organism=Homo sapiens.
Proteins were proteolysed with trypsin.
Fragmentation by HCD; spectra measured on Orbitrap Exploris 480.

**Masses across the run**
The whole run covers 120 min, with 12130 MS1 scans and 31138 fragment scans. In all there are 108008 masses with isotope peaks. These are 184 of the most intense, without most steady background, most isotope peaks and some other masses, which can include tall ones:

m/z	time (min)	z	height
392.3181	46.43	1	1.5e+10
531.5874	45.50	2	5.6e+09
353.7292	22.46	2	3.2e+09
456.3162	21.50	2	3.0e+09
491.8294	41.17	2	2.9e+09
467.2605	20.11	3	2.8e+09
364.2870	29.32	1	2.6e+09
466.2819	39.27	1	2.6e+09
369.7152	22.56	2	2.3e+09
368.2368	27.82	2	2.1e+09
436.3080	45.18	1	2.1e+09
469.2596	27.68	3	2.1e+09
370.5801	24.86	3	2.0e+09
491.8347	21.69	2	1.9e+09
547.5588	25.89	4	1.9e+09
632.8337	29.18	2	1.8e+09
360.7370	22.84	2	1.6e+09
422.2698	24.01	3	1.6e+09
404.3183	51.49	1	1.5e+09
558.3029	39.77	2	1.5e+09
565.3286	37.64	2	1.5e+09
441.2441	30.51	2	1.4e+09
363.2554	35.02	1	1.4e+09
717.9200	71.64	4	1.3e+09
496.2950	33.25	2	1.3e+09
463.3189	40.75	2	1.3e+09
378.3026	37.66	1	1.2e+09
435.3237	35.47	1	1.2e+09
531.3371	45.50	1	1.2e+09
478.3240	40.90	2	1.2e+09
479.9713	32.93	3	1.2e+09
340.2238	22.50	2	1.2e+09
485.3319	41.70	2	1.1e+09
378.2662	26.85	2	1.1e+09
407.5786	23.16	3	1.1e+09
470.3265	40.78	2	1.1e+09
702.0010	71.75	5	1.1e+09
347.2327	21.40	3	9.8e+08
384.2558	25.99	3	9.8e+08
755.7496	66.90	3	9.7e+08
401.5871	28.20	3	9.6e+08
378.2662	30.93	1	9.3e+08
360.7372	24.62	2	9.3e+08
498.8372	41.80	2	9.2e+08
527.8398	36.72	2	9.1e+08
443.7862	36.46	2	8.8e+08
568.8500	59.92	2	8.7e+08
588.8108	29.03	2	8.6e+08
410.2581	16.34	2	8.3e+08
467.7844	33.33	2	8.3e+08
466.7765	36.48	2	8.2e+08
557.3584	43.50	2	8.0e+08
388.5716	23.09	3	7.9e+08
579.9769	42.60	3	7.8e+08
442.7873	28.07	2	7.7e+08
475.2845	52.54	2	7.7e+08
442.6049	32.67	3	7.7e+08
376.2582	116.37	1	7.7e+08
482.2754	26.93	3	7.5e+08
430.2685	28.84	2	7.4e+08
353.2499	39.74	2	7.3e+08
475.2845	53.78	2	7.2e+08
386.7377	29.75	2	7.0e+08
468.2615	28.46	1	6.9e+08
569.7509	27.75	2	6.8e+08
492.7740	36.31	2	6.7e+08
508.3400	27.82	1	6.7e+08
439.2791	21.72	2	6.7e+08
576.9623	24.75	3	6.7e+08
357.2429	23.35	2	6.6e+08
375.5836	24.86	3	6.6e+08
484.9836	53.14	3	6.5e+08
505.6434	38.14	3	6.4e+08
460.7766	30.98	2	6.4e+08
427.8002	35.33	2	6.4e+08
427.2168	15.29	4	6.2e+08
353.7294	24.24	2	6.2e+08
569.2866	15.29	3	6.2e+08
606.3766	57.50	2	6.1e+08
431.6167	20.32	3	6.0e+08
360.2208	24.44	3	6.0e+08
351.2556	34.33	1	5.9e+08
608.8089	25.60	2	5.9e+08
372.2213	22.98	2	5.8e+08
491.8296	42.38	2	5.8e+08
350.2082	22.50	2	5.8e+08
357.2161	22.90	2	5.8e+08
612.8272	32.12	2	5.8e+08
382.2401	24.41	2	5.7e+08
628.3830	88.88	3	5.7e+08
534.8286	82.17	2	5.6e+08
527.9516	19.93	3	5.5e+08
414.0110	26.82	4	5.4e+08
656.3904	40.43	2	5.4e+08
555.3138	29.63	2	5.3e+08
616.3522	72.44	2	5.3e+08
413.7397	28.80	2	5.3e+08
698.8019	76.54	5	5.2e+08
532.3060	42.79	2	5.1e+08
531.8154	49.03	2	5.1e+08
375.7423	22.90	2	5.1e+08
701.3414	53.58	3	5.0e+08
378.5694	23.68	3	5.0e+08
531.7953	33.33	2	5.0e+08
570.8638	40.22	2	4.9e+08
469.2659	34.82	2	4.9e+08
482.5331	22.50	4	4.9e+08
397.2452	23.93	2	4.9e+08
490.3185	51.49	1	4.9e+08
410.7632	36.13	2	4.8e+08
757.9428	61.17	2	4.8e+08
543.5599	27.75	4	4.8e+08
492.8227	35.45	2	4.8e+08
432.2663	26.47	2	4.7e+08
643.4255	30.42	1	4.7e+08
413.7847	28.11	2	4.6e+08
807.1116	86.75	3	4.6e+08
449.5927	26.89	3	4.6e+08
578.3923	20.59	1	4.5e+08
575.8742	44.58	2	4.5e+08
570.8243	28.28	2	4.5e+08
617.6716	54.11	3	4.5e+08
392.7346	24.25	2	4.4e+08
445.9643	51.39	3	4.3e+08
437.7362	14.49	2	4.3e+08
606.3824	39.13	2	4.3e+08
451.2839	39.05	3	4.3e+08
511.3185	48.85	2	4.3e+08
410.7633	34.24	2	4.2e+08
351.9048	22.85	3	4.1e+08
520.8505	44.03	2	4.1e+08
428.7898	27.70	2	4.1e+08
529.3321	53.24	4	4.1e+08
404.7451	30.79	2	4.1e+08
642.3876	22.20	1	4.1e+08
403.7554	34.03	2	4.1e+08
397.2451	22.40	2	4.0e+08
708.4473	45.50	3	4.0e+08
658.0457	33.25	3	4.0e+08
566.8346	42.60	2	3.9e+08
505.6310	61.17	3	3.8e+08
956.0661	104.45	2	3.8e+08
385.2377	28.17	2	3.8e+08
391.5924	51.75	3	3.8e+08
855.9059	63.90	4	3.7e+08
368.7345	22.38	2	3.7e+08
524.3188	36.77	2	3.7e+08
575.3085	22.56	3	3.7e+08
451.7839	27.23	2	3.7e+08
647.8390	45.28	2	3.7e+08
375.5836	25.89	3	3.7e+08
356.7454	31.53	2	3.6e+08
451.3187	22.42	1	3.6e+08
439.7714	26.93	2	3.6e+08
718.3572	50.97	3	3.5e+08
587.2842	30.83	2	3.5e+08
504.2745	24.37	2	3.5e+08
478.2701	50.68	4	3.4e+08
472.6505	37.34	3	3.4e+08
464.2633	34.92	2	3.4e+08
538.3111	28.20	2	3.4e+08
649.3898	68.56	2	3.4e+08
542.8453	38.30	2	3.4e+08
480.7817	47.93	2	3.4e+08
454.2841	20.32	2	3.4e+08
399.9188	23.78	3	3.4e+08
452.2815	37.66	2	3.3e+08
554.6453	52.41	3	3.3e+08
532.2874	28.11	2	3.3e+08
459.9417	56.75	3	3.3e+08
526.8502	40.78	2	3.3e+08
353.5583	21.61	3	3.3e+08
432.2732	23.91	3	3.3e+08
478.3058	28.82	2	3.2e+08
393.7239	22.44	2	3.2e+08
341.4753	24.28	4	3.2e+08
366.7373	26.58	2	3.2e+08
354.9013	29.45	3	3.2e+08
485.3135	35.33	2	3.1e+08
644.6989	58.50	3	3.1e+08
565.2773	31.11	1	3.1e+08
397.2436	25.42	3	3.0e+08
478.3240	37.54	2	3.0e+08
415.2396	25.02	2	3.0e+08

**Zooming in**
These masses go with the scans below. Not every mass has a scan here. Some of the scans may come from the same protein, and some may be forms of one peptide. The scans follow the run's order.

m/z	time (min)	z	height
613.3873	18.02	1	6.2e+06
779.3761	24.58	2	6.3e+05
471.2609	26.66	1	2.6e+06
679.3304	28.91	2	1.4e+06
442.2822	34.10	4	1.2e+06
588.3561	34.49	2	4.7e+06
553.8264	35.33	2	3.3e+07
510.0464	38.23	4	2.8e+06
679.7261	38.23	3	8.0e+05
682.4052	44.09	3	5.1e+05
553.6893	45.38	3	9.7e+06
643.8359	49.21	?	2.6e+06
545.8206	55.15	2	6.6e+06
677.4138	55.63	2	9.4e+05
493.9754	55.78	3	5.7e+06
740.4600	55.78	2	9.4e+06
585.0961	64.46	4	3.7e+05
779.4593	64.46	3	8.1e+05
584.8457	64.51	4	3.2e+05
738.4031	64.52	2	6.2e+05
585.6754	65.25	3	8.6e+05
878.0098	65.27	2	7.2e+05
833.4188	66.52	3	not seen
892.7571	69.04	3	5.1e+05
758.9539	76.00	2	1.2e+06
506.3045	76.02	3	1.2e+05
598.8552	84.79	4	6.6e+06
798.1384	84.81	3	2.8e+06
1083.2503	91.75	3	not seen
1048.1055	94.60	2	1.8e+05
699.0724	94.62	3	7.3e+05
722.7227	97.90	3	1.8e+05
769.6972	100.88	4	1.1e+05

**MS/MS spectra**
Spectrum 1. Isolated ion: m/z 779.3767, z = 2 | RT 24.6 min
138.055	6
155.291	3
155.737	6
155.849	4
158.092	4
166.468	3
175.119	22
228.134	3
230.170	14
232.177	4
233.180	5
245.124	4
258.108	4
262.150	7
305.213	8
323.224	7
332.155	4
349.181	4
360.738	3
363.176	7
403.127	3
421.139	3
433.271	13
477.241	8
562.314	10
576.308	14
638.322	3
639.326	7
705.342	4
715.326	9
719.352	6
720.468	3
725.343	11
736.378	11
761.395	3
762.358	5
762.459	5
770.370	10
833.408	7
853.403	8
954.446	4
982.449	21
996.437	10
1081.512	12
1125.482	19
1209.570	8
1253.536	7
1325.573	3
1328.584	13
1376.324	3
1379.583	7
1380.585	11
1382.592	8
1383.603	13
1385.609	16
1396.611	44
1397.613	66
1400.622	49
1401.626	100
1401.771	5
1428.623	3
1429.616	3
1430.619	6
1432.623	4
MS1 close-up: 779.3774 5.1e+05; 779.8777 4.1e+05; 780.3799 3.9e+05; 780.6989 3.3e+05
Best hit: [+304.2071]-QEM[+31.9898]QEVQSSR
ID confidence: 90%
Other candidates: n/a
Protein: Heterogeneous nuclear ribonucleoproteins A2/B1 (HNRNPA2B1, P22626)
Peak assignments:
y1-NH3	158.092
y1	175.119
y2-NH3	245.124
y2	262.150
intact tag	305.213
y3-NH3	332.155
y3	349.181
int EM[+31.9898]Q-H2O	403.127
int EM[+31.9898]Q	421.139
b1	433.271
y4	477.241
b2	562.314
y5	576.308
b3	725.343
parent-H2O++	770.370
y7	833.408
b4	853.403
a5	954.446
b5	982.449
y8	996.437
b6	1081.512
y9	1125.482
b7	1209.570

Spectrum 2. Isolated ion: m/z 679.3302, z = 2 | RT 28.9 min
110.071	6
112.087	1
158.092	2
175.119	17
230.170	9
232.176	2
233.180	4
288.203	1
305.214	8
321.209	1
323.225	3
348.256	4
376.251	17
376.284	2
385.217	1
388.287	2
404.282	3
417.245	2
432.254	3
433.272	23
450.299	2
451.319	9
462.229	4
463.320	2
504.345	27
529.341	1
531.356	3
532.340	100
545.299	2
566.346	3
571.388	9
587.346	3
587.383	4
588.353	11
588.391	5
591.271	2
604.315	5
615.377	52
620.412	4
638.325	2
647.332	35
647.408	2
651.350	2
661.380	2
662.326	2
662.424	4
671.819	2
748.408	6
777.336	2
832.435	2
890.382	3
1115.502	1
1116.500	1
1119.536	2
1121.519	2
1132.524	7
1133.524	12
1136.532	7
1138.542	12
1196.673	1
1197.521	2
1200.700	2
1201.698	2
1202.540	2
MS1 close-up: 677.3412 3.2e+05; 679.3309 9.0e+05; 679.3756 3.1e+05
Best hit: [+304.2071]-VSM[+15.9949]EETADR
ID confidence: 90%
Other candidates: n/a
Protein: E3 ubiquitin-protein ligase RNF213 (RNF213, Q63HN8)
Peak assignments:
Imm-R-NH3	112.087
y1-NH3	158.092
y1	175.119
intact tag	305.214
a1	376.284
b1	404.282
y4	462.229
a2	463.320
y5	591.271
parent-CH4SO++	647.332
b5-CH4SO	832.435
y8-CH4SO	890.382

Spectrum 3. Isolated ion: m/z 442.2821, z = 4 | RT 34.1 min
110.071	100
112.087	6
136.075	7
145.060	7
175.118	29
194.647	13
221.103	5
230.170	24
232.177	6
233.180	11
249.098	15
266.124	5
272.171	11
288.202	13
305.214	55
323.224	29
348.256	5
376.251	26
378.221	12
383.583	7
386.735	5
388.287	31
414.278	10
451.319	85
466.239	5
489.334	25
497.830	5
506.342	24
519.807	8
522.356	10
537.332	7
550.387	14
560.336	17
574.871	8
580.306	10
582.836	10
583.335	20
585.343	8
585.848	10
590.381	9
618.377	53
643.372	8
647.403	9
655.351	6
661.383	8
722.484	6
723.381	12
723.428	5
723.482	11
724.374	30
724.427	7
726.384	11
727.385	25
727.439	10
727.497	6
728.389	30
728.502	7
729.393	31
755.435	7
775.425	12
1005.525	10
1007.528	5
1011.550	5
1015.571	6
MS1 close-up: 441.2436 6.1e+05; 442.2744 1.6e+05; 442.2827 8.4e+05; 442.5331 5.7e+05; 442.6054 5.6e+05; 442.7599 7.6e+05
Best hit: [+304.2071]-ALEHQK[+304.2071]K[+304.2071]
ID confidence: 95%
Other candidates: n/a
Protein: Programmed cell death protein 10 (PDCD10, Q9BUL8)
Peak assignments:
Imm-H	110.071
intact tag	305.214
a1	348.256
b1	376.251
b4++	378.221
y4+++	383.583
y1	451.319
b2	489.334
y3-NH3++	497.830
y3++	506.342
y4++	574.871
a3	590.381
b3	618.377
a4	727.439
b4	755.435

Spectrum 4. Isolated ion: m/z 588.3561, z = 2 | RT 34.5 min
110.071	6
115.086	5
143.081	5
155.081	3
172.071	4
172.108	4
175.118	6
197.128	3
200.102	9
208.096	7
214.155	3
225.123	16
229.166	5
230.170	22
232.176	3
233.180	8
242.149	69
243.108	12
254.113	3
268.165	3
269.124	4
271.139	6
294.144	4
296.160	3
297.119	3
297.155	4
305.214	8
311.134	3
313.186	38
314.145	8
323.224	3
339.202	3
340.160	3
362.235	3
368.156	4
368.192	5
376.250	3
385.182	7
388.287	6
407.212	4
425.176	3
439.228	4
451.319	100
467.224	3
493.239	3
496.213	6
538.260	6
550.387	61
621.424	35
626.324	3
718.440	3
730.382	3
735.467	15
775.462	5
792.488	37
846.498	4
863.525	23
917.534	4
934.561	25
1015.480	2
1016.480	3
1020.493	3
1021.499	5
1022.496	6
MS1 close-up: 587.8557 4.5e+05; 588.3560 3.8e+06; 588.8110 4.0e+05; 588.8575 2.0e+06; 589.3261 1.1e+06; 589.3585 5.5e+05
Best hit: LQAAGNAVK[+304.2071]
ID confidence: 99%
Other candidates: n/a
Protein: Talin-1 (TLN1, Q9Y490) (or a close relative)
Peak assignments:
int AA-CO	115.086
int AA	143.081
int GN	172.071
int QA-CO	172.108
int QA	200.102
a2	214.155
b2-NH3	225.123
b2	242.149
int AGN	243.108
int QAA	271.139
b3-NH3	296.160
intact tag	305.214
b3	313.186
int AAGN	314.145
y1	451.319
b6-NH3	538.260
y2	550.387
y3	621.424
b7	626.324
y4-NH3	718.440
y4	735.467
y5-NH3	775.462
y5	792.488
y6-NH3	846.498
y6	863.525
y7-NH3	917.534
y7	934.561

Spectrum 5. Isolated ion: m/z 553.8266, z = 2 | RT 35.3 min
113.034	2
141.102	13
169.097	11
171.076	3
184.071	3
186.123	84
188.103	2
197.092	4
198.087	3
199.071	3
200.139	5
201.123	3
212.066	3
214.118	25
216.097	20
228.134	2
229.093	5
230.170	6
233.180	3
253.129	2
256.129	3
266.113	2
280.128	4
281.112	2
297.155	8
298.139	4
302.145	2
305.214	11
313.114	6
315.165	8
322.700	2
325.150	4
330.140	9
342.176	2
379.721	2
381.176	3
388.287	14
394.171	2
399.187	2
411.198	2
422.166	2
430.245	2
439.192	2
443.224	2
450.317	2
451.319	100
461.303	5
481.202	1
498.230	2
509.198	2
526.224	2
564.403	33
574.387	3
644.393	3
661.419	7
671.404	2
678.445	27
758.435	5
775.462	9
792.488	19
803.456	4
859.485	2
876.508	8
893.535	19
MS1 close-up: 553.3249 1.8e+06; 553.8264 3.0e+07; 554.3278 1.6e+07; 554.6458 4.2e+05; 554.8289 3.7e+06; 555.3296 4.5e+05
Best hit: NVTNNLK[+304.2071]
ID confidence: 99%
Other candidates: n/a
Protein: Tropomyosin alpha-4 chain (TPM4, P67936) (or a close relative)
Peak assignments:
a2	186.123
int TN-CO	188.103
b2-NH3	197.092
int TN-H2O	198.087
int NL-CO	200.139
int VT	201.123
b2	214.118
int TN	216.097
int NL	228.134
int NN	229.093
b3-H2O	297.155
b3-NH3	298.139
intact tag	305.214
b3	315.165
int TNN	330.140
int NNL	342.176
b4-H2O	411.198
int TNNL	443.224
y1	451.319
b5-NH3	526.224
y2	564.403
y3-NH3	661.419
y3	678.445
y4-NH3	775.462
y4	792.488
y5-NH3	876.508
y5	893.535

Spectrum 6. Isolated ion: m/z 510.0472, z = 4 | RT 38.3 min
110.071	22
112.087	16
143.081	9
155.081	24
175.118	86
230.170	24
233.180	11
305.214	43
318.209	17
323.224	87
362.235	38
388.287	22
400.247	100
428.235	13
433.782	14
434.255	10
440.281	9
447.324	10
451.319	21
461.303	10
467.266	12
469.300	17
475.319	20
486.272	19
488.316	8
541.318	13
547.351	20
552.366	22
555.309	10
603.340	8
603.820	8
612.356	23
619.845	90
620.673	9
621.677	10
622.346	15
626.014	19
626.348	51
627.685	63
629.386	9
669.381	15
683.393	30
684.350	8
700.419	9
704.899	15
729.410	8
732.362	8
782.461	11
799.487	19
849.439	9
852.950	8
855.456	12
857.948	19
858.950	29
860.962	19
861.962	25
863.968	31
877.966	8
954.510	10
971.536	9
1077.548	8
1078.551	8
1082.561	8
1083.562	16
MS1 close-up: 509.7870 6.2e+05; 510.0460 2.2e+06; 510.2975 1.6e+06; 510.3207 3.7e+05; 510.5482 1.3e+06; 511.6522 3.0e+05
Best hit: [+304.2071]-EK[+304.2071]AEGDVAALNRR
ID confidence: 99%
Other candidates: n/a
Protein: Tropomyosin alpha-4 chain (TPM4, P67936)
Peak assignments:
Imm-R-NH3	112.087
y1	175.118
intact tag	305.214
y7++	400.247
y3-NH3	428.235
b2++	433.782
b1	434.255
b3++	469.300
y9++	486.272
y4-NH3	541.318
y5-NH3	612.356
b6++	619.845
y5	629.386
b7++	669.381
y6-NH3	683.393
y6	700.419
b8++	704.899
y7-NH3	782.461
y7	799.487
y9-NH3	954.510
y9	971.536
y10-H2O	1082.561

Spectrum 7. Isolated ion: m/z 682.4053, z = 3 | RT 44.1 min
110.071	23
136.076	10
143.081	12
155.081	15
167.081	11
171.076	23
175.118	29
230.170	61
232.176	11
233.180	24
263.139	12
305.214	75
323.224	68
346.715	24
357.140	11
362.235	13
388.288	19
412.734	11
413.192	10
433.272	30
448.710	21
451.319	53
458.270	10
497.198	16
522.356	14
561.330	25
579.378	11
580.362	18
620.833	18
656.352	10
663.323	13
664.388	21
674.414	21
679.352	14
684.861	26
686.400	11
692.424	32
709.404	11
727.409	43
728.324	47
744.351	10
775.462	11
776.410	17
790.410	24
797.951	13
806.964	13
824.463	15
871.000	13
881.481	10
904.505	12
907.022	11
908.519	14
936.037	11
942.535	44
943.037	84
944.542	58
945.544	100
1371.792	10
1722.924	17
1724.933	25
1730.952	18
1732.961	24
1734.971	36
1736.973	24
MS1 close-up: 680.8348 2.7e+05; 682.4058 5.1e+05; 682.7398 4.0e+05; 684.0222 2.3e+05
Best hit: [+304.2071]-QQITEK[+304.2071]EEK[+304.2071]
ID confidence: 90%
Other candidates: n/a
Protein: Nucleoprotein TPR (TPR, P12270)
Peak assignments:
intact tag	305.214
b1	433.272
y1	451.319
b2	561.330
y2	580.362
b3	674.414
y6++	686.400
y3	709.404
b4	775.462
b8++	797.951
b5	904.505
y6	1371.792

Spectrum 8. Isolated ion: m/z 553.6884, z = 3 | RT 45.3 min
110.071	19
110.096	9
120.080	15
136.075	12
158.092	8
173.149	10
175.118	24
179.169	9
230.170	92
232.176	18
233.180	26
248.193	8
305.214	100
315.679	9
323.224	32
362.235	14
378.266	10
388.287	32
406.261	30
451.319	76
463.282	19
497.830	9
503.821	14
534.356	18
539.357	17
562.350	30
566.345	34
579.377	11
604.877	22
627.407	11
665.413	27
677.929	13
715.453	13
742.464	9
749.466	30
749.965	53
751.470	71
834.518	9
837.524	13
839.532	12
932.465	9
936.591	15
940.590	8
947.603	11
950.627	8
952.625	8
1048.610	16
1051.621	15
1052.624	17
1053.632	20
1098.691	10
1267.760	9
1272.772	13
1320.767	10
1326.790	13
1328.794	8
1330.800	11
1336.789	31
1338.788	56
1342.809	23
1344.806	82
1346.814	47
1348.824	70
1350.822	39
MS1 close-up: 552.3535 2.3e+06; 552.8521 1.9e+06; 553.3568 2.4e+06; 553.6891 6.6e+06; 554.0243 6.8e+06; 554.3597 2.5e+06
Best hit: [+304.2071]-TGVK[+304.2071]VDK[+304.2071]
ID confidence: 99%
Other candidates: n/a
Protein: Rho GDP-dissociation inhibitor 2 (ARHGDIB, P52566)
Peak assignments:
intact tag	305.214
a1	378.266
b1	406.261
y1	451.319
b2	463.282
b4++	497.830
a3	534.356
b3	562.350
y2	566.345
b6++	604.877
y6++	627.407
y3	665.413

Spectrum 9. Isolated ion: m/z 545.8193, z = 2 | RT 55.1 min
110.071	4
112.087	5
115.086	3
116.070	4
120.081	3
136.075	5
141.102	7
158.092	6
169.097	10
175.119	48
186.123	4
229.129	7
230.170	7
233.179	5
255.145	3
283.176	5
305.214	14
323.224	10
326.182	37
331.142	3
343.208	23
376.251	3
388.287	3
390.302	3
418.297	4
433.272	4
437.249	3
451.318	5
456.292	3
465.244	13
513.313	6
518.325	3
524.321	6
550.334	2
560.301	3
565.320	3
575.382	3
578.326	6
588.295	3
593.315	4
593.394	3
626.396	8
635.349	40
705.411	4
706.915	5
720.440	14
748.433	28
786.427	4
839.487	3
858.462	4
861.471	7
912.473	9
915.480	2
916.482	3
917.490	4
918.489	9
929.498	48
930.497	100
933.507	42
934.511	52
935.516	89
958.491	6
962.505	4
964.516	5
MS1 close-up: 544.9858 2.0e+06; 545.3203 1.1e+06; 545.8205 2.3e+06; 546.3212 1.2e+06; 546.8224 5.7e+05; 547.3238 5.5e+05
Best hit: [+304.2071]-C[+57.0215]LGIPAR
ID confidence: 98%
Other candidates: n/a
Protein: Coagulation factor XIII A chain (F13A1, P00488) (or a close relative)
Peak assignments:
Imm-R-NH3	112.087
y1-NH3	158.092
y1	175.119
y2-NH3	229.129
intact tag	305.214
y3-NH3	326.182
y3	343.208
a1	437.249
y4	456.292
b1	465.244
y5	513.313
a2	550.334
b2	578.326
y6	626.396
b3	635.349
a4	720.440
b4	748.433

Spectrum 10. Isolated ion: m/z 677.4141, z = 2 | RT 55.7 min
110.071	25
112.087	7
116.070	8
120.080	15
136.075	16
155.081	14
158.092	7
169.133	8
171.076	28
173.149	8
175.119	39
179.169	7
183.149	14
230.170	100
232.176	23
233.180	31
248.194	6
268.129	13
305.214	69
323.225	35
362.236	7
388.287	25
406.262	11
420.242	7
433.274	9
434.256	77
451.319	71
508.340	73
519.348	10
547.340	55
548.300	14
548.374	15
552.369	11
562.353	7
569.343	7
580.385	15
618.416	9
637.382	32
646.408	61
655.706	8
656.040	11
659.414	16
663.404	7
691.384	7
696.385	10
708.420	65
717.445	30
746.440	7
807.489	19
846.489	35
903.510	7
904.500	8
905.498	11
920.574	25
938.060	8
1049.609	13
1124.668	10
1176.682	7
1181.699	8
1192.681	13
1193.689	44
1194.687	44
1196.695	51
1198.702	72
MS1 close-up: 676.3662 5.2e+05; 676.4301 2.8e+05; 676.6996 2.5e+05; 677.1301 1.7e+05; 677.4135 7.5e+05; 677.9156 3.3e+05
Best hit: [+304.2071]-ELVAQ[+0.9840]GK[+304.2071]
ID confidence: 99%
Other candidates: n/a
Protein: Talin-1 (TLN1, Q9Y490) (or a close relative)
Peak assignments:
intact tag	305.214
a1	406.262
b1	434.256
y1	451.319
y2	508.340
a2	519.348
b2	547.340
a3	618.416
y3	637.382
b3	646.408
y4	708.420
b4	717.445
y5	807.489
b5	846.489
b6	903.510
y6	920.574

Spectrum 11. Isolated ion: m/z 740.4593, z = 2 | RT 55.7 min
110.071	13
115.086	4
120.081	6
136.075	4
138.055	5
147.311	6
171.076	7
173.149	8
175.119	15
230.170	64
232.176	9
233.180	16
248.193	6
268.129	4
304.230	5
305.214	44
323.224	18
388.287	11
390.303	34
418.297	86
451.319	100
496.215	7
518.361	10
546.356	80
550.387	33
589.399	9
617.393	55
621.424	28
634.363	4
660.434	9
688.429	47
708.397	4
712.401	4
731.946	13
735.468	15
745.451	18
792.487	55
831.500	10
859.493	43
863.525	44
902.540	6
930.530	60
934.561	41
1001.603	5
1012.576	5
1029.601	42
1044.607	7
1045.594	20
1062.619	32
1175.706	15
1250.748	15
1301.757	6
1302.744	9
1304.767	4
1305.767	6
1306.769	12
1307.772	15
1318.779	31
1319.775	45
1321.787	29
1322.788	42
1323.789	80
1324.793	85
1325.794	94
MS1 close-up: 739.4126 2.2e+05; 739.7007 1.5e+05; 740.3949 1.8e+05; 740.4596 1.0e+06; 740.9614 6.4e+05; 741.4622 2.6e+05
Against scan 4, this peptide measures about 304.21 Da heavier. Recurring here: scan 4's y1, y2, y3, y4, y5, y6 and y7. Shifted by that mass: that scan's b2 to 546.356, b3 to 617.393, b7 to 930.530.
Best hit: [+304.2071]-LQAAGNAVK[+304.2071]
ID confidence: 99%
Other candidates: n/a
Protein: Talin-1 (TLN1, Q9Y490) (or a close relative)
Peak assignments:
intact tag	305.214
a1	390.303
b1	418.297
y1	451.319
a2	518.361
b2	546.356
y2	550.387
a3	589.399
b3	617.393
y3	621.424
a4	660.434
b4	688.429
parent-NH3++	731.946
y4	735.468
b5	745.451
y5	792.487
a6	831.500
b6	859.493
y6	863.525
a7	902.540
b7	930.530
y7	934.561
a8	1001.603
b8-NH3	1012.576
b8	1029.601
y8-NH3	1045.594
y8	1062.619

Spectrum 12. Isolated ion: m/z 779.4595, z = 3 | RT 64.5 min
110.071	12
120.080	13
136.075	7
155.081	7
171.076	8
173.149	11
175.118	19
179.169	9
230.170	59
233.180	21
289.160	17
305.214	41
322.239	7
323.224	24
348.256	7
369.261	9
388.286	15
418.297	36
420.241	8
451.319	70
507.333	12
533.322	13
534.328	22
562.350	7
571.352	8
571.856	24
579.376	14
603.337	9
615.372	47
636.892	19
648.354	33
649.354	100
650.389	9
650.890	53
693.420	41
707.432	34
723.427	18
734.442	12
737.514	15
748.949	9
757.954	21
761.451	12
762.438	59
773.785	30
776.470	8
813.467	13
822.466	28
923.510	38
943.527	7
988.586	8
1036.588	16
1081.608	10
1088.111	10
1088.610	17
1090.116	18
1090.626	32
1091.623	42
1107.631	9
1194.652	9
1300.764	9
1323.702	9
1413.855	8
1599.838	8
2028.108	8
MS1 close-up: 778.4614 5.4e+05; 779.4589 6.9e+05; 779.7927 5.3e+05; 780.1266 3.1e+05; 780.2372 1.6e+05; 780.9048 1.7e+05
Best hit: [+304.2071]-K[+304.2071]LYESALTENQK[+304.2071]
ID confidence: 99%
Other candidates: n/a
Protein: Protein phosphatase 1 regulatory subunit 12B (PPP1R12B, O60237)
Peak assignments:
Imm-Y	136.075
intact tag	305.214
b1++	369.261
y1	451.319
b3++	507.333
y2-NH3	562.350
b4++	571.856
y2	579.376
b5++	615.372
b6++	650.890
y3	693.420
b7++	707.432
b1	737.514
b8-H2O++	748.949
b8++	757.954
parent-NH3+++	773.785
b9-H2O++	813.467
y4	822.466
y5	923.510
b11++	943.527
y6	1036.588
y7	1107.631
y8	1194.652
b6	1300.764
y9	1323.702
b7	1413.855
y11	1599.838

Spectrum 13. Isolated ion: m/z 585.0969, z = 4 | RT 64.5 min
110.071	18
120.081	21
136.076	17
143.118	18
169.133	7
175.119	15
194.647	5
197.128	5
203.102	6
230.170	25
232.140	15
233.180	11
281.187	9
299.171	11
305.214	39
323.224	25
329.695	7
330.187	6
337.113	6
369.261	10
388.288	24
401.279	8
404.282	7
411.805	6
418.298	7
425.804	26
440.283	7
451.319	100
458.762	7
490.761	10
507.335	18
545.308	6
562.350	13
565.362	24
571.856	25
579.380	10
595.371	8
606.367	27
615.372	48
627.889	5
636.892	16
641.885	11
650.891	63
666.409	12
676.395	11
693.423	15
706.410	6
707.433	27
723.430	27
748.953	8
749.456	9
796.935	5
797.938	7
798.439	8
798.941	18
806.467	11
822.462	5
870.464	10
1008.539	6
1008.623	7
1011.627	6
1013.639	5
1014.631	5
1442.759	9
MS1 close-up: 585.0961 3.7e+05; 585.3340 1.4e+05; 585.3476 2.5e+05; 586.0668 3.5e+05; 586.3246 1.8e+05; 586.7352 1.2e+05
Best hit: [+304.2071]-K[+304.2071]LYESALTENQK[+304.2071] at M+1
ID confidence: 99%
Other candidates: n/a
Protein: Protein phosphatase 1 regulatory subunit 12B (PPP1R12B, O60237)
Peak assignments:
Imm-Y	136.076
intact tag	305.214
b1++	369.261
b2++	425.804
y1	451.319
b3++	507.335
y2-NH3	562.350
b4++	571.856
y2	579.380
b5-H2O++	606.367
b5++	615.372
b6-H2O++	641.885
b6++	650.891
y3-NH3	676.395
y3	693.423
b7++	707.433
b8-H2O++	748.953
b8-H2O++ 13C	749.456
y4	822.462

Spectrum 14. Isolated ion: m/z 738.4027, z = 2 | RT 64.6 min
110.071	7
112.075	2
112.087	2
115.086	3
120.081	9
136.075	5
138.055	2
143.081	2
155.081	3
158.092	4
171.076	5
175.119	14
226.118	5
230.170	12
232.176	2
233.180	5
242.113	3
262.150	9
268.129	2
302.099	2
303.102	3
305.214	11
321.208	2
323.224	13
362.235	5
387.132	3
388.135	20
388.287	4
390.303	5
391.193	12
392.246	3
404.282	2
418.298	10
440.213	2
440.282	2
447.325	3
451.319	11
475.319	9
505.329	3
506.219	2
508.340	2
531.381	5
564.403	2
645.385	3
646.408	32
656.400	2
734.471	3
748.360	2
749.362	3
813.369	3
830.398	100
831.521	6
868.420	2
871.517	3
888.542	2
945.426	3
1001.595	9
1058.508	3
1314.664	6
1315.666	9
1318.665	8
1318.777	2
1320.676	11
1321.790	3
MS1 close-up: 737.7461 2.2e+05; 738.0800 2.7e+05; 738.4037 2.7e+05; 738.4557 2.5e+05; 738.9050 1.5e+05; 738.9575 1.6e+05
Best hit: [+304.2071]-LIDPQVDESR
ID confidence: 99%
Other candidates: n/a
Protein: E3 ubiquitin-protein ligase RNF213 (RNF213, Q63HN8)
Peak assignments:
Imm-R-NH3	112.087
y1-NH3	158.092
y1	175.119
int PQ	226.118
y2	262.150
intact tag	305.214
a1	390.303
y3	391.193
b1	418.298
int DPQV	440.213
y4	506.219
b2	531.381
b3	646.408
y7-NH3	813.369
y7	830.398
b5	871.517
y8	945.426
y9	1058.508

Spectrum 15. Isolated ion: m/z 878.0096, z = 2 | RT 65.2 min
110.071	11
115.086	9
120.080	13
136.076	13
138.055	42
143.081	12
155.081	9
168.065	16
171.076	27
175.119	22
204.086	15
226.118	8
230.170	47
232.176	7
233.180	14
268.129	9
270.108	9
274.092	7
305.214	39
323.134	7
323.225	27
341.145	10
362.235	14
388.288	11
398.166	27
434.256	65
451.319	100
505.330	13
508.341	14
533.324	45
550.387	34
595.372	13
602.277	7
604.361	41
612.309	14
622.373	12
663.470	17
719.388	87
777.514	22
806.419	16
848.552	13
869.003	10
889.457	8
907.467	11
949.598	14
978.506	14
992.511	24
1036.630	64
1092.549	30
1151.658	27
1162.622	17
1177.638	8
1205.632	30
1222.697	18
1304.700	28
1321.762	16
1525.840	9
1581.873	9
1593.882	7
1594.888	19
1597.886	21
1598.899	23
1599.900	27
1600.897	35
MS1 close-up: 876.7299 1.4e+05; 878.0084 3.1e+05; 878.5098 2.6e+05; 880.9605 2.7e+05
Best hit: [+304.2071]-EVAN[+0.9840]STANLVK[+304.2071]
ID confidence: 99%
Other candidates: n/a
Protein: Talin-1 (TLN1, Q9Y490) (or a close relative)
Peak assignments:
intact tag	305.214
b1	434.256
y1	451.319
a2	505.330
b2	533.324
y2	550.387
b3	604.361
y3	663.470
b4	719.388
y4	777.514
b5	806.419
y5	848.552
parent-H2O++	869.003
b6-H2O	889.457
b6	907.467
y6	949.598
b7	978.506
y7	1036.630
b8	1092.549
y8	1151.658
a9	1177.638
b9	1205.632
y9	1222.697
b10	1304.700
y10	1321.762

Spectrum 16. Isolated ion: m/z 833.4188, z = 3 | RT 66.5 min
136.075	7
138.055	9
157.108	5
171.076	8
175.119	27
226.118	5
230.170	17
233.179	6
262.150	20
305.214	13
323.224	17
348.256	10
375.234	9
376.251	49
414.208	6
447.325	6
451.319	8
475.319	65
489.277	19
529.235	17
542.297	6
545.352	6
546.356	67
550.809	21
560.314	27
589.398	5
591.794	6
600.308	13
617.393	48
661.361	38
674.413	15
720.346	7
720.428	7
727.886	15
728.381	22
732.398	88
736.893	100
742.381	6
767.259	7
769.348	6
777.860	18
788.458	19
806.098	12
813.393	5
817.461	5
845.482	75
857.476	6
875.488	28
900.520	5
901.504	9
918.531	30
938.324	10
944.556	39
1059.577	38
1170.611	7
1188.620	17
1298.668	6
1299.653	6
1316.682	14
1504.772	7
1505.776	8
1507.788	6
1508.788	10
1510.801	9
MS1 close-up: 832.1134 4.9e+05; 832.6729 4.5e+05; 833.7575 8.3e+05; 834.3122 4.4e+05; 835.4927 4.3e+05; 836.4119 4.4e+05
Best hit: [+304.2071]-AVAAGNSC[+47.9847]RQEDVIATANLSR
ID confidence: 90%
Other candidates: n/a
Protein: Talin-1 (TLN1, Q9Y490) (or a close relative)
Peak assignments:
y1-H2O	157.108
y1	175.119
y2	262.150
intact tag	305.214
a1	348.256
y3	375.234
b1	376.251
int RQE	414.208
a2	447.325
b2	475.319
y4	489.277
int RQED	529.235
b3	546.356
y5	560.314
a4	589.398
b9++	591.794
b4	617.393
y6	661.361
b5	674.413
b11++	720.346
y13-H2O++	727.886
y13-NH3++	728.381
y7	732.398
y13++	736.893
b12-NH3++	769.348
b12++	777.860
b6	788.458
y8	845.482
b7-H2O	857.476
b7	875.488
y9	944.556
y10	1059.577
y11-H2O	1170.611
y11	1188.620
y12-H2O	1298.668
y12-NH3	1299.653
y12	1316.682

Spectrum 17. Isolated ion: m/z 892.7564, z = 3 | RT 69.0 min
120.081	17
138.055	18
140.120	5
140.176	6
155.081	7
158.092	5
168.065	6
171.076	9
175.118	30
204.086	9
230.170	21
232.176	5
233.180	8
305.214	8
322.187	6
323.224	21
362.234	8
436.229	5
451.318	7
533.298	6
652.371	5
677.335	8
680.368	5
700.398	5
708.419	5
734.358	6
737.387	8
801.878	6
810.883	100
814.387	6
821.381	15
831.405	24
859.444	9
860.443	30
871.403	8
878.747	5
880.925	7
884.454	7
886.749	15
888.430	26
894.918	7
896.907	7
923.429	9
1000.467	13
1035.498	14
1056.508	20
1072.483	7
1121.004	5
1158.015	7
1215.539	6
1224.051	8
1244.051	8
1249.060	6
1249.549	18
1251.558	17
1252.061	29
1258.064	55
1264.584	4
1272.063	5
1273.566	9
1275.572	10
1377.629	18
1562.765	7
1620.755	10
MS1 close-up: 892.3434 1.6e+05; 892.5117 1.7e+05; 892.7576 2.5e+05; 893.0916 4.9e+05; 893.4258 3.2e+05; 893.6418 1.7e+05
Best hit: [+304.2071]-GGNFGFGDSRGGGGNFGPGPGSNFR
ID confidence: 99%
Other candidates: n/a
Protein: Heterogeneous nuclear ribonucleoproteins A2/B1 (HNRNPA2B1, P22626)
Peak assignments:
Imm-F	120.081
int GP	155.081
y1-NH3	158.092
y1	175.118
intact tag	305.214
y2	322.187
b1	362.234
y3	436.229
b3	533.298
a4	652.371
y6	677.335
b4	680.368
y7	734.358
b5	737.387
y17-H2O++	801.878
y17++	810.883
y8-NH3	814.387
b15++	821.381
y8	831.405
y9-NH3	871.403
b6	884.454
parent-H2O+++	886.749
y9	888.430
b16++	894.918
y19++	896.907
b17++	923.429
b19++	1000.467
y10	1035.498
b8	1056.508
y22++	1072.483
y24++	1158.015
y15	1377.629
y17	1620.755

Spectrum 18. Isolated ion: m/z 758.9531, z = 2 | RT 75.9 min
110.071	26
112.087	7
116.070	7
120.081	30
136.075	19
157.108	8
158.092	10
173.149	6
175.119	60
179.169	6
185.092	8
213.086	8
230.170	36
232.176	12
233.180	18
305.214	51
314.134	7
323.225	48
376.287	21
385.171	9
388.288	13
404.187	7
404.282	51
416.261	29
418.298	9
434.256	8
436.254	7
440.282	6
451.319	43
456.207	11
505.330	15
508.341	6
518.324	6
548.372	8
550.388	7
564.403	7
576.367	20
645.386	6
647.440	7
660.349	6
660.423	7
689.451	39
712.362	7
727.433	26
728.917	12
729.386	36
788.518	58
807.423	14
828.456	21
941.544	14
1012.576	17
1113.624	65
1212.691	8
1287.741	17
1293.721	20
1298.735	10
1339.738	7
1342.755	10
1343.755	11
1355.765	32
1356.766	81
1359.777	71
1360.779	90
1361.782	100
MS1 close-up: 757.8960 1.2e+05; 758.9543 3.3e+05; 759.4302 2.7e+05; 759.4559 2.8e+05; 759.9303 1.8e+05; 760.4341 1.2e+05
Best hit: [+304.2071]-VTALVPSEAAVR
ID confidence: 99%
Other candidates: n/a
Protein: Stabilin-1 (STAB1, Q9NY15)
Peak assignments:
Imm-R-NH3	112.087
y1-H2O	157.108
y1-NH3	158.092
y1	175.119
intact tag	305.214
int PSE	314.134
a1	376.287
int PSEA	385.171
b1	404.282
y4	416.261
int PSEAA	456.207
b2	505.330
a3	548.372
b3	576.367
b4	689.451
y7-NH3	712.362
y7	729.386
b5	788.518
y8	828.456
y9	941.544
y10	1012.576
y11	1113.624

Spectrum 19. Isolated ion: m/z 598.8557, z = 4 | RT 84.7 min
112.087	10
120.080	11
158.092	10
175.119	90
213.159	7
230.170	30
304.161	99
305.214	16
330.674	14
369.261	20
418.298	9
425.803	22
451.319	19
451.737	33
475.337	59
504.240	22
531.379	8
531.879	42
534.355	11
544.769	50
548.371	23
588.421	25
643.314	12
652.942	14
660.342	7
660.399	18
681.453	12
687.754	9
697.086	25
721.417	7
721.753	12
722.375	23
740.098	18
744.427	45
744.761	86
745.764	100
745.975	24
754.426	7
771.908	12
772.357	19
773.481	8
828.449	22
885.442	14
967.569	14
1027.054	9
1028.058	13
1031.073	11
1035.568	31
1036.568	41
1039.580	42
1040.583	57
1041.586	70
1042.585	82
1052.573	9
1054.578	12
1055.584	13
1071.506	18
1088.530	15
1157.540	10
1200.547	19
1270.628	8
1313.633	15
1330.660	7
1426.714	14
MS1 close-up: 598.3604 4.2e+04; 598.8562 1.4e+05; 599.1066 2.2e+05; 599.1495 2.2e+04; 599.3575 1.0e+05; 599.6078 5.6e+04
Best hit: [+304.2071]-K[+304.2071]LVILEGELERAEER
ID confidence: 99%
Other candidates: n/a
Protein: Tropomyosin alpha-4 chain (TPM4, P67936)
Peak assignments:
Imm-R-NH3	112.087
y1-NH3	158.092
y1	175.119
int LV	213.159
y2	304.161
intact tag	305.214
y5++	330.674
b1++	369.261
b2++	425.803
y7++	451.737
b3++	475.337
y4	504.240
b4++	531.879
y9++	544.769
b5++	588.421
y5-NH3	643.314
b6++	652.942
y5	660.342
b7++	681.453
b13+++	697.086
y12++	722.375
b14+++	740.098
b8++	745.975
y13++	771.908
y6-NH3	772.357
y14++	828.449
y7-NH3	885.442
y9-NH3	1071.506
y9	1088.530
y10-NH3	1200.547
y11-NH3	1313.633
y11	1330.660
y12-NH3	1426.714

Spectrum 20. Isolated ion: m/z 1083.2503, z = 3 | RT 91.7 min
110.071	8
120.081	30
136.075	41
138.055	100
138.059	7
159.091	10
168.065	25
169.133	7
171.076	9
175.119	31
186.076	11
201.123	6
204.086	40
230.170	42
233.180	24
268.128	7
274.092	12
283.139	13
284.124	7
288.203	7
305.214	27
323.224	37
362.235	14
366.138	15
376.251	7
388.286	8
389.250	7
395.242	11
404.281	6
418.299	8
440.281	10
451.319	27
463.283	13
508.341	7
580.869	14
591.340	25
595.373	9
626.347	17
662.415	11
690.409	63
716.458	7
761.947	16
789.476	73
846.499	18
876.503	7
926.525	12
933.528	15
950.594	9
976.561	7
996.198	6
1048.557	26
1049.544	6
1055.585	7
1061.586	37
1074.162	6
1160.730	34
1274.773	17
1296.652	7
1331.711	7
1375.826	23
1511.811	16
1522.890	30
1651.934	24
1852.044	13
Best hit: [+304.2071]-GTQVVGSDM[+15.9949]TVTVEFTNPLK[+304.2071]ETLR at M+1
ID confidence: 99%
Other candidates: n/a
Protein: Coagulation factor XIII A chain (F13A1, P00488)
Peak assignments:
Imm-F	120.081
y1	175.119
int TV	201.123
y2	288.203
intact tag	305.214
b1	362.235
y3	389.250
b2	463.283
y7++	580.869
b3	591.340
a4	662.415
b4	690.409
y10++	761.947
b5	789.476
b6	846.499
y13++	926.525
b7	933.528
y5	950.594
b8	1048.557
parent-CH4SO+++	1061.586
y7	1160.730
y8	1274.773
b11-CH4SO	1331.711
y9	1375.826
y10	1522.890
y11	1651.934
y13	1852.044

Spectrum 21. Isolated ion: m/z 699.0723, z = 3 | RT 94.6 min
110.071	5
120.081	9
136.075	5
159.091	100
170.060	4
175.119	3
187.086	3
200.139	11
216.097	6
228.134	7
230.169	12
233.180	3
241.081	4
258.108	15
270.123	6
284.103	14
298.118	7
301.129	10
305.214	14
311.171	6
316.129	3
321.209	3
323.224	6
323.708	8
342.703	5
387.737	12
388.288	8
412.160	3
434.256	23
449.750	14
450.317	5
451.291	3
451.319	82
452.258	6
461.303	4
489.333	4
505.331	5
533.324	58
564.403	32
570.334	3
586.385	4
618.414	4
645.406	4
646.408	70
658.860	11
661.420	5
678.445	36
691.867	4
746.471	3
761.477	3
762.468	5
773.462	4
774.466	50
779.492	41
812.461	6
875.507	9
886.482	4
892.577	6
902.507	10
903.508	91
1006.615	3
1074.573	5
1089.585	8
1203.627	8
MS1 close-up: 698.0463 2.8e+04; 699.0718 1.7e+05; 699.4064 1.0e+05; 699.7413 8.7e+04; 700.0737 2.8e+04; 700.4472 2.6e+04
Best hit: [+304.2071]-EVIQEWNLTNIK[+304.2071]
ID confidence: 99%
Other candidates: n/a
Protein: Talin-1 (TLN1, Q9Y490)
Peak assignments:
Imm-W	159.091
int NL-CO	200.139
int TN	216.097
int NL	228.134
int QE	258.108
int EW-H2O	298.118
int WN	301.129
intact tag	305.214
int EW	316.129
b1	434.256
y1	451.319
a2	505.331
b2	533.324
y2	564.403
a3	618.414
b3	646.408
y3-NH3	661.420
y3	678.445
a4	746.471
y4-H2O	761.477
y4-NH3	762.468
b4	774.466
y4	779.492
a5	875.507
b5-NH3	886.482
y5	892.577
b5	903.508
y6	1006.615
b6	1089.585
b7	1203.627

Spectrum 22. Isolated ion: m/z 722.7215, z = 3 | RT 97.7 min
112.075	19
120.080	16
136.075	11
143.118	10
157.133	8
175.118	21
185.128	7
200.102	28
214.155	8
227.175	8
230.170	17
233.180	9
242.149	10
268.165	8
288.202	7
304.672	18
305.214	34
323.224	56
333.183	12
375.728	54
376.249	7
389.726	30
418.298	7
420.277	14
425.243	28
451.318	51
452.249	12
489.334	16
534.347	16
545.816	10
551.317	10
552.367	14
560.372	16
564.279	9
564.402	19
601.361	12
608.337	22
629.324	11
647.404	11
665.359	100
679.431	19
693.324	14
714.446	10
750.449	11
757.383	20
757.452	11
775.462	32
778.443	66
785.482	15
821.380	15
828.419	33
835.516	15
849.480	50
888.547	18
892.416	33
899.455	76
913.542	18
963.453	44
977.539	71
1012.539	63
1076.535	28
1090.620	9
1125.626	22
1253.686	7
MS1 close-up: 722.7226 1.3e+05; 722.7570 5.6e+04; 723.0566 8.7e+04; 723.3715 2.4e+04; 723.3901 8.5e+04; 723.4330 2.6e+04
Best hit: [+304.2071]-M[+15.9949]VGGIAQIIAAQEEM[+15.9949]LR
ID confidence: 99%
Other candidates: n/a
Protein: Talin-1 (TLN1, Q9Y490)
Peak assignments:
y1	175.118
int GIA	242.149
y2	288.202
intact tag	305.214
b1	452.249
b2	551.317
y4	564.279
b4-CH4SO	601.361
b3	608.337
y5-CH4SO	629.324
b4	665.359
y5	693.324
b5-CH4SO	714.446
a5	750.449
y6-CH4SO	757.383
b5	778.443
b6-CH4SO	785.482
y6	821.380
y7-CH4SO	828.419
b6	849.480
y7	892.416
y8-CH4SO	899.455
b7-CH4SO	913.542
y8	963.453
b7	977.539
y9-CH4SO	1012.539
y9	1076.535
b8	1090.620
y10-CH4SO	1125.626
y11-CH4SO	1253.686

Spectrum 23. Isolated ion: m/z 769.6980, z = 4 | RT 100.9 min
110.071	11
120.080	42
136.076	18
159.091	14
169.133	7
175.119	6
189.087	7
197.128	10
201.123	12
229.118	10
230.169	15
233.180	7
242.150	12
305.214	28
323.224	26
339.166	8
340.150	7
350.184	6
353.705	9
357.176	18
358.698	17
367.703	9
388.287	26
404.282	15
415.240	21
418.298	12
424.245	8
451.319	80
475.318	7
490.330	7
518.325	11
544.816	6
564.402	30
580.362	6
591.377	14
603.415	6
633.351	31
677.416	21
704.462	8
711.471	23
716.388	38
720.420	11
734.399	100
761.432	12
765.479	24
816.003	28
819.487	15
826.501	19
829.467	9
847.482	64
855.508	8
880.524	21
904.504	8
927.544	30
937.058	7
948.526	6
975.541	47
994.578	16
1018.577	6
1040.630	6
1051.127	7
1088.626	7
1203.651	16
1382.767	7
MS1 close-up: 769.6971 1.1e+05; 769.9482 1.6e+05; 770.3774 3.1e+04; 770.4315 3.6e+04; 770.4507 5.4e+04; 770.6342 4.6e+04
Best hit: [+304.2071]-VNDTIQIDLETGK[+304.2071]ITDFIK[+304.2071]
ID confidence: 99%
Other candidates: n/a
Protein: Small ribosomal subunit protein eS4, X isoform (RPS4X, P62701)
Peak assignments:
Imm-F	120.080
int ID-CO	201.123
int ID	229.118
int IQ	242.150
intact tag	305.214
int QID	357.176
b1	404.282
y1	451.319
a2	490.330
b2	518.325
y2	564.402
int TGK[+304.2071]	591.377
int GK[+304.2071]I	603.415
b3	633.351
int TGK[+304.2071]I	704.462
y3	711.471
b4-H2O	716.388
int ETGK[+304.2071]	720.420
b4	734.399
y8++	765.479
y9++	816.003
a5	819.487
y4	826.501
b5-H2O	829.467
b5	847.482
y10++	880.524
y5	927.544
y11++	937.058
b6	975.541
y12++	994.578
b13++	1018.577
y6	1040.630
y13++	1051.127
b7	1088.626
b8	1203.651

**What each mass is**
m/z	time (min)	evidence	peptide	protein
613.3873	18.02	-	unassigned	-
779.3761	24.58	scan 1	[+304.2071]-QEM[+31.9898]QEVQSSR	HNRNPA2B1
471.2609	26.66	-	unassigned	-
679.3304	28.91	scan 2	[+304.2071]-VSM[+15.9949]EETADR	RNF213
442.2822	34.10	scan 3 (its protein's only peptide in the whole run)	[+304.2071]-ALEHQK[+304.2071]K[+304.2071]	PDCD10 (rests on one peptide)
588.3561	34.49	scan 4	LQAAGNAVK[+304.2071]	TLN1 (or a close relative)
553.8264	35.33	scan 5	NVTNNLK[+304.2071]	TPM4 (or a close relative)
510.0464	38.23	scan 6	[+304.2071]-EK[+304.2071]AEGDVAALNRR	TPM4
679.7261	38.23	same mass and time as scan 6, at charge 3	[+304.2071]-EK[+304.2071]AEGDVAALNRR	TPM4
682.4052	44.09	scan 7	[+304.2071]-QQITEK[+304.2071]EEK[+304.2071]	TPR
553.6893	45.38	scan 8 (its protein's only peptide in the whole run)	[+304.2071]-TGVK[+304.2071]VDK[+304.2071]	ARHGDIB (rests on one peptide)
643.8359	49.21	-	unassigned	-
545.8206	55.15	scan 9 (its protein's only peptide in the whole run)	[+304.2071]-C[+57.0215]LGIPAR	F13A1 (or a close relative) (rests on one peptide)
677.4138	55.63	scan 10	[+304.2071]-ELVAQ[+0.9840]GK[+304.2071]	TLN1 (or a close relative)
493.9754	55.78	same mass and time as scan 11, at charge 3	[+304.2071]-LQAAGNAVK[+304.2071]	TLN1 (or a close relative)
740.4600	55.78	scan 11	[+304.2071]-LQAAGNAVK[+304.2071]	TLN1 (or a close relative)
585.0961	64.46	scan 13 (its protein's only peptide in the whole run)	[+304.2071]-K[+304.2071]LYESALTENQK[+304.2071] at M+1	PPP1R12B (rests on one peptide)
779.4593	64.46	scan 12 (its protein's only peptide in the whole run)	[+304.2071]-K[+304.2071]LYESALTENQK[+304.2071]	PPP1R12B (rests on one peptide)
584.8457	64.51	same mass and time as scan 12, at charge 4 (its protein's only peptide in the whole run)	[+304.2071]-K[+304.2071]LYESALTENQK[+304.2071]	PPP1R12B (rests on one peptide)
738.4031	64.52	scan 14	[+304.2071]-LIDPQVDESR	RNF213
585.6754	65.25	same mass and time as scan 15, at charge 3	[+304.2071]-EVAN[+0.9840]STANLVK[+304.2071]	TLN1 (or a close relative)
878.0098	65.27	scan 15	[+304.2071]-EVAN[+0.9840]STANLVK[+304.2071]	TLN1 (or a close relative)
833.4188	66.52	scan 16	[+304.2071]-AVAAGNSC[+47.9847]RQEDVIATANLSR	TLN1 (or a close relative)
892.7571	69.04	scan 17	[+304.2071]-GGNFGFGDSRGGGGNFGPGPGSNFR	HNRNPA2B1
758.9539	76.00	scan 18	[+304.2071]-VTALVPSEAAVR	STAB1
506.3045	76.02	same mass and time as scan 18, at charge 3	[+304.2071]-VTALVPSEAAVR	STAB1
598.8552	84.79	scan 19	[+304.2071]-K[+304.2071]LVILEGELERAEER	TPM4
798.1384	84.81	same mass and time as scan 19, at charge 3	[+304.2071]-K[+304.2071]LVILEGELERAEER	TPM4
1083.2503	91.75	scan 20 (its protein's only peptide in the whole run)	[+304.2071]-GTQVVGSDM[+15.9949]TVTVEFTNPLK[+304.2071]ETLR at M+1	F13A1 (rests on one peptide)
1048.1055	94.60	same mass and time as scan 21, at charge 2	[+304.2071]-EVIQEWNLTNIK[+304.2071]	TLN1
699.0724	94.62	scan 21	[+304.2071]-EVIQEWNLTNIK[+304.2071]	TLN1
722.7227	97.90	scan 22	[+304.2071]-M[+15.9949]VGGIAQIIAAQEEM[+15.9949]LR	TLN1
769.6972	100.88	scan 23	[+304.2071]-VNDTIQIDLETGK[+304.2071]ITDFIK[+304.2071]	RPS4X

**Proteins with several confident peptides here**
- Scans 1 and 17: 2 peptides of Heterogeneous nuclear ribonucleoproteins A2/B1 (HNRNPA2B1, P22626). These scans cover residues 191-200 and 204-228 of its 353 residues.
- Scans 2 and 14: 2 peptides of E3 ubiquitin-protein ligase RNF213 (RNF213, Q63HN8). These scans cover residues 2025-2034 and 2547-2555 of its 5207 residues.
- Scans 4, 10, 11, 15, 16, 21 and 22: 6 peptides of Talin-1 (TLN1, Q9Y490). These scans cover residues 346-357, 1531-1541, 2189-2209, 2369-2375, 2456-2464 and 2494-2510 of its 2541 residues. 4 of the peptides could also come from a close relative.
- Scans 5, 6 and 19: 3 peptides of Tropomyosin alpha-4 chain (TPM4, P67936). These scans cover residues 43-55, 132-146 and 163-169 of its 248 residues. 1 of the peptides could also come from a close relative.
- Scans 9 and 20: 2 peptides of Coagulation factor XIII A chain (F13A1, P00488). These scans cover residues 328-334 and 639-662 of its 732 residues. 1 of the peptides could also come from a close relative.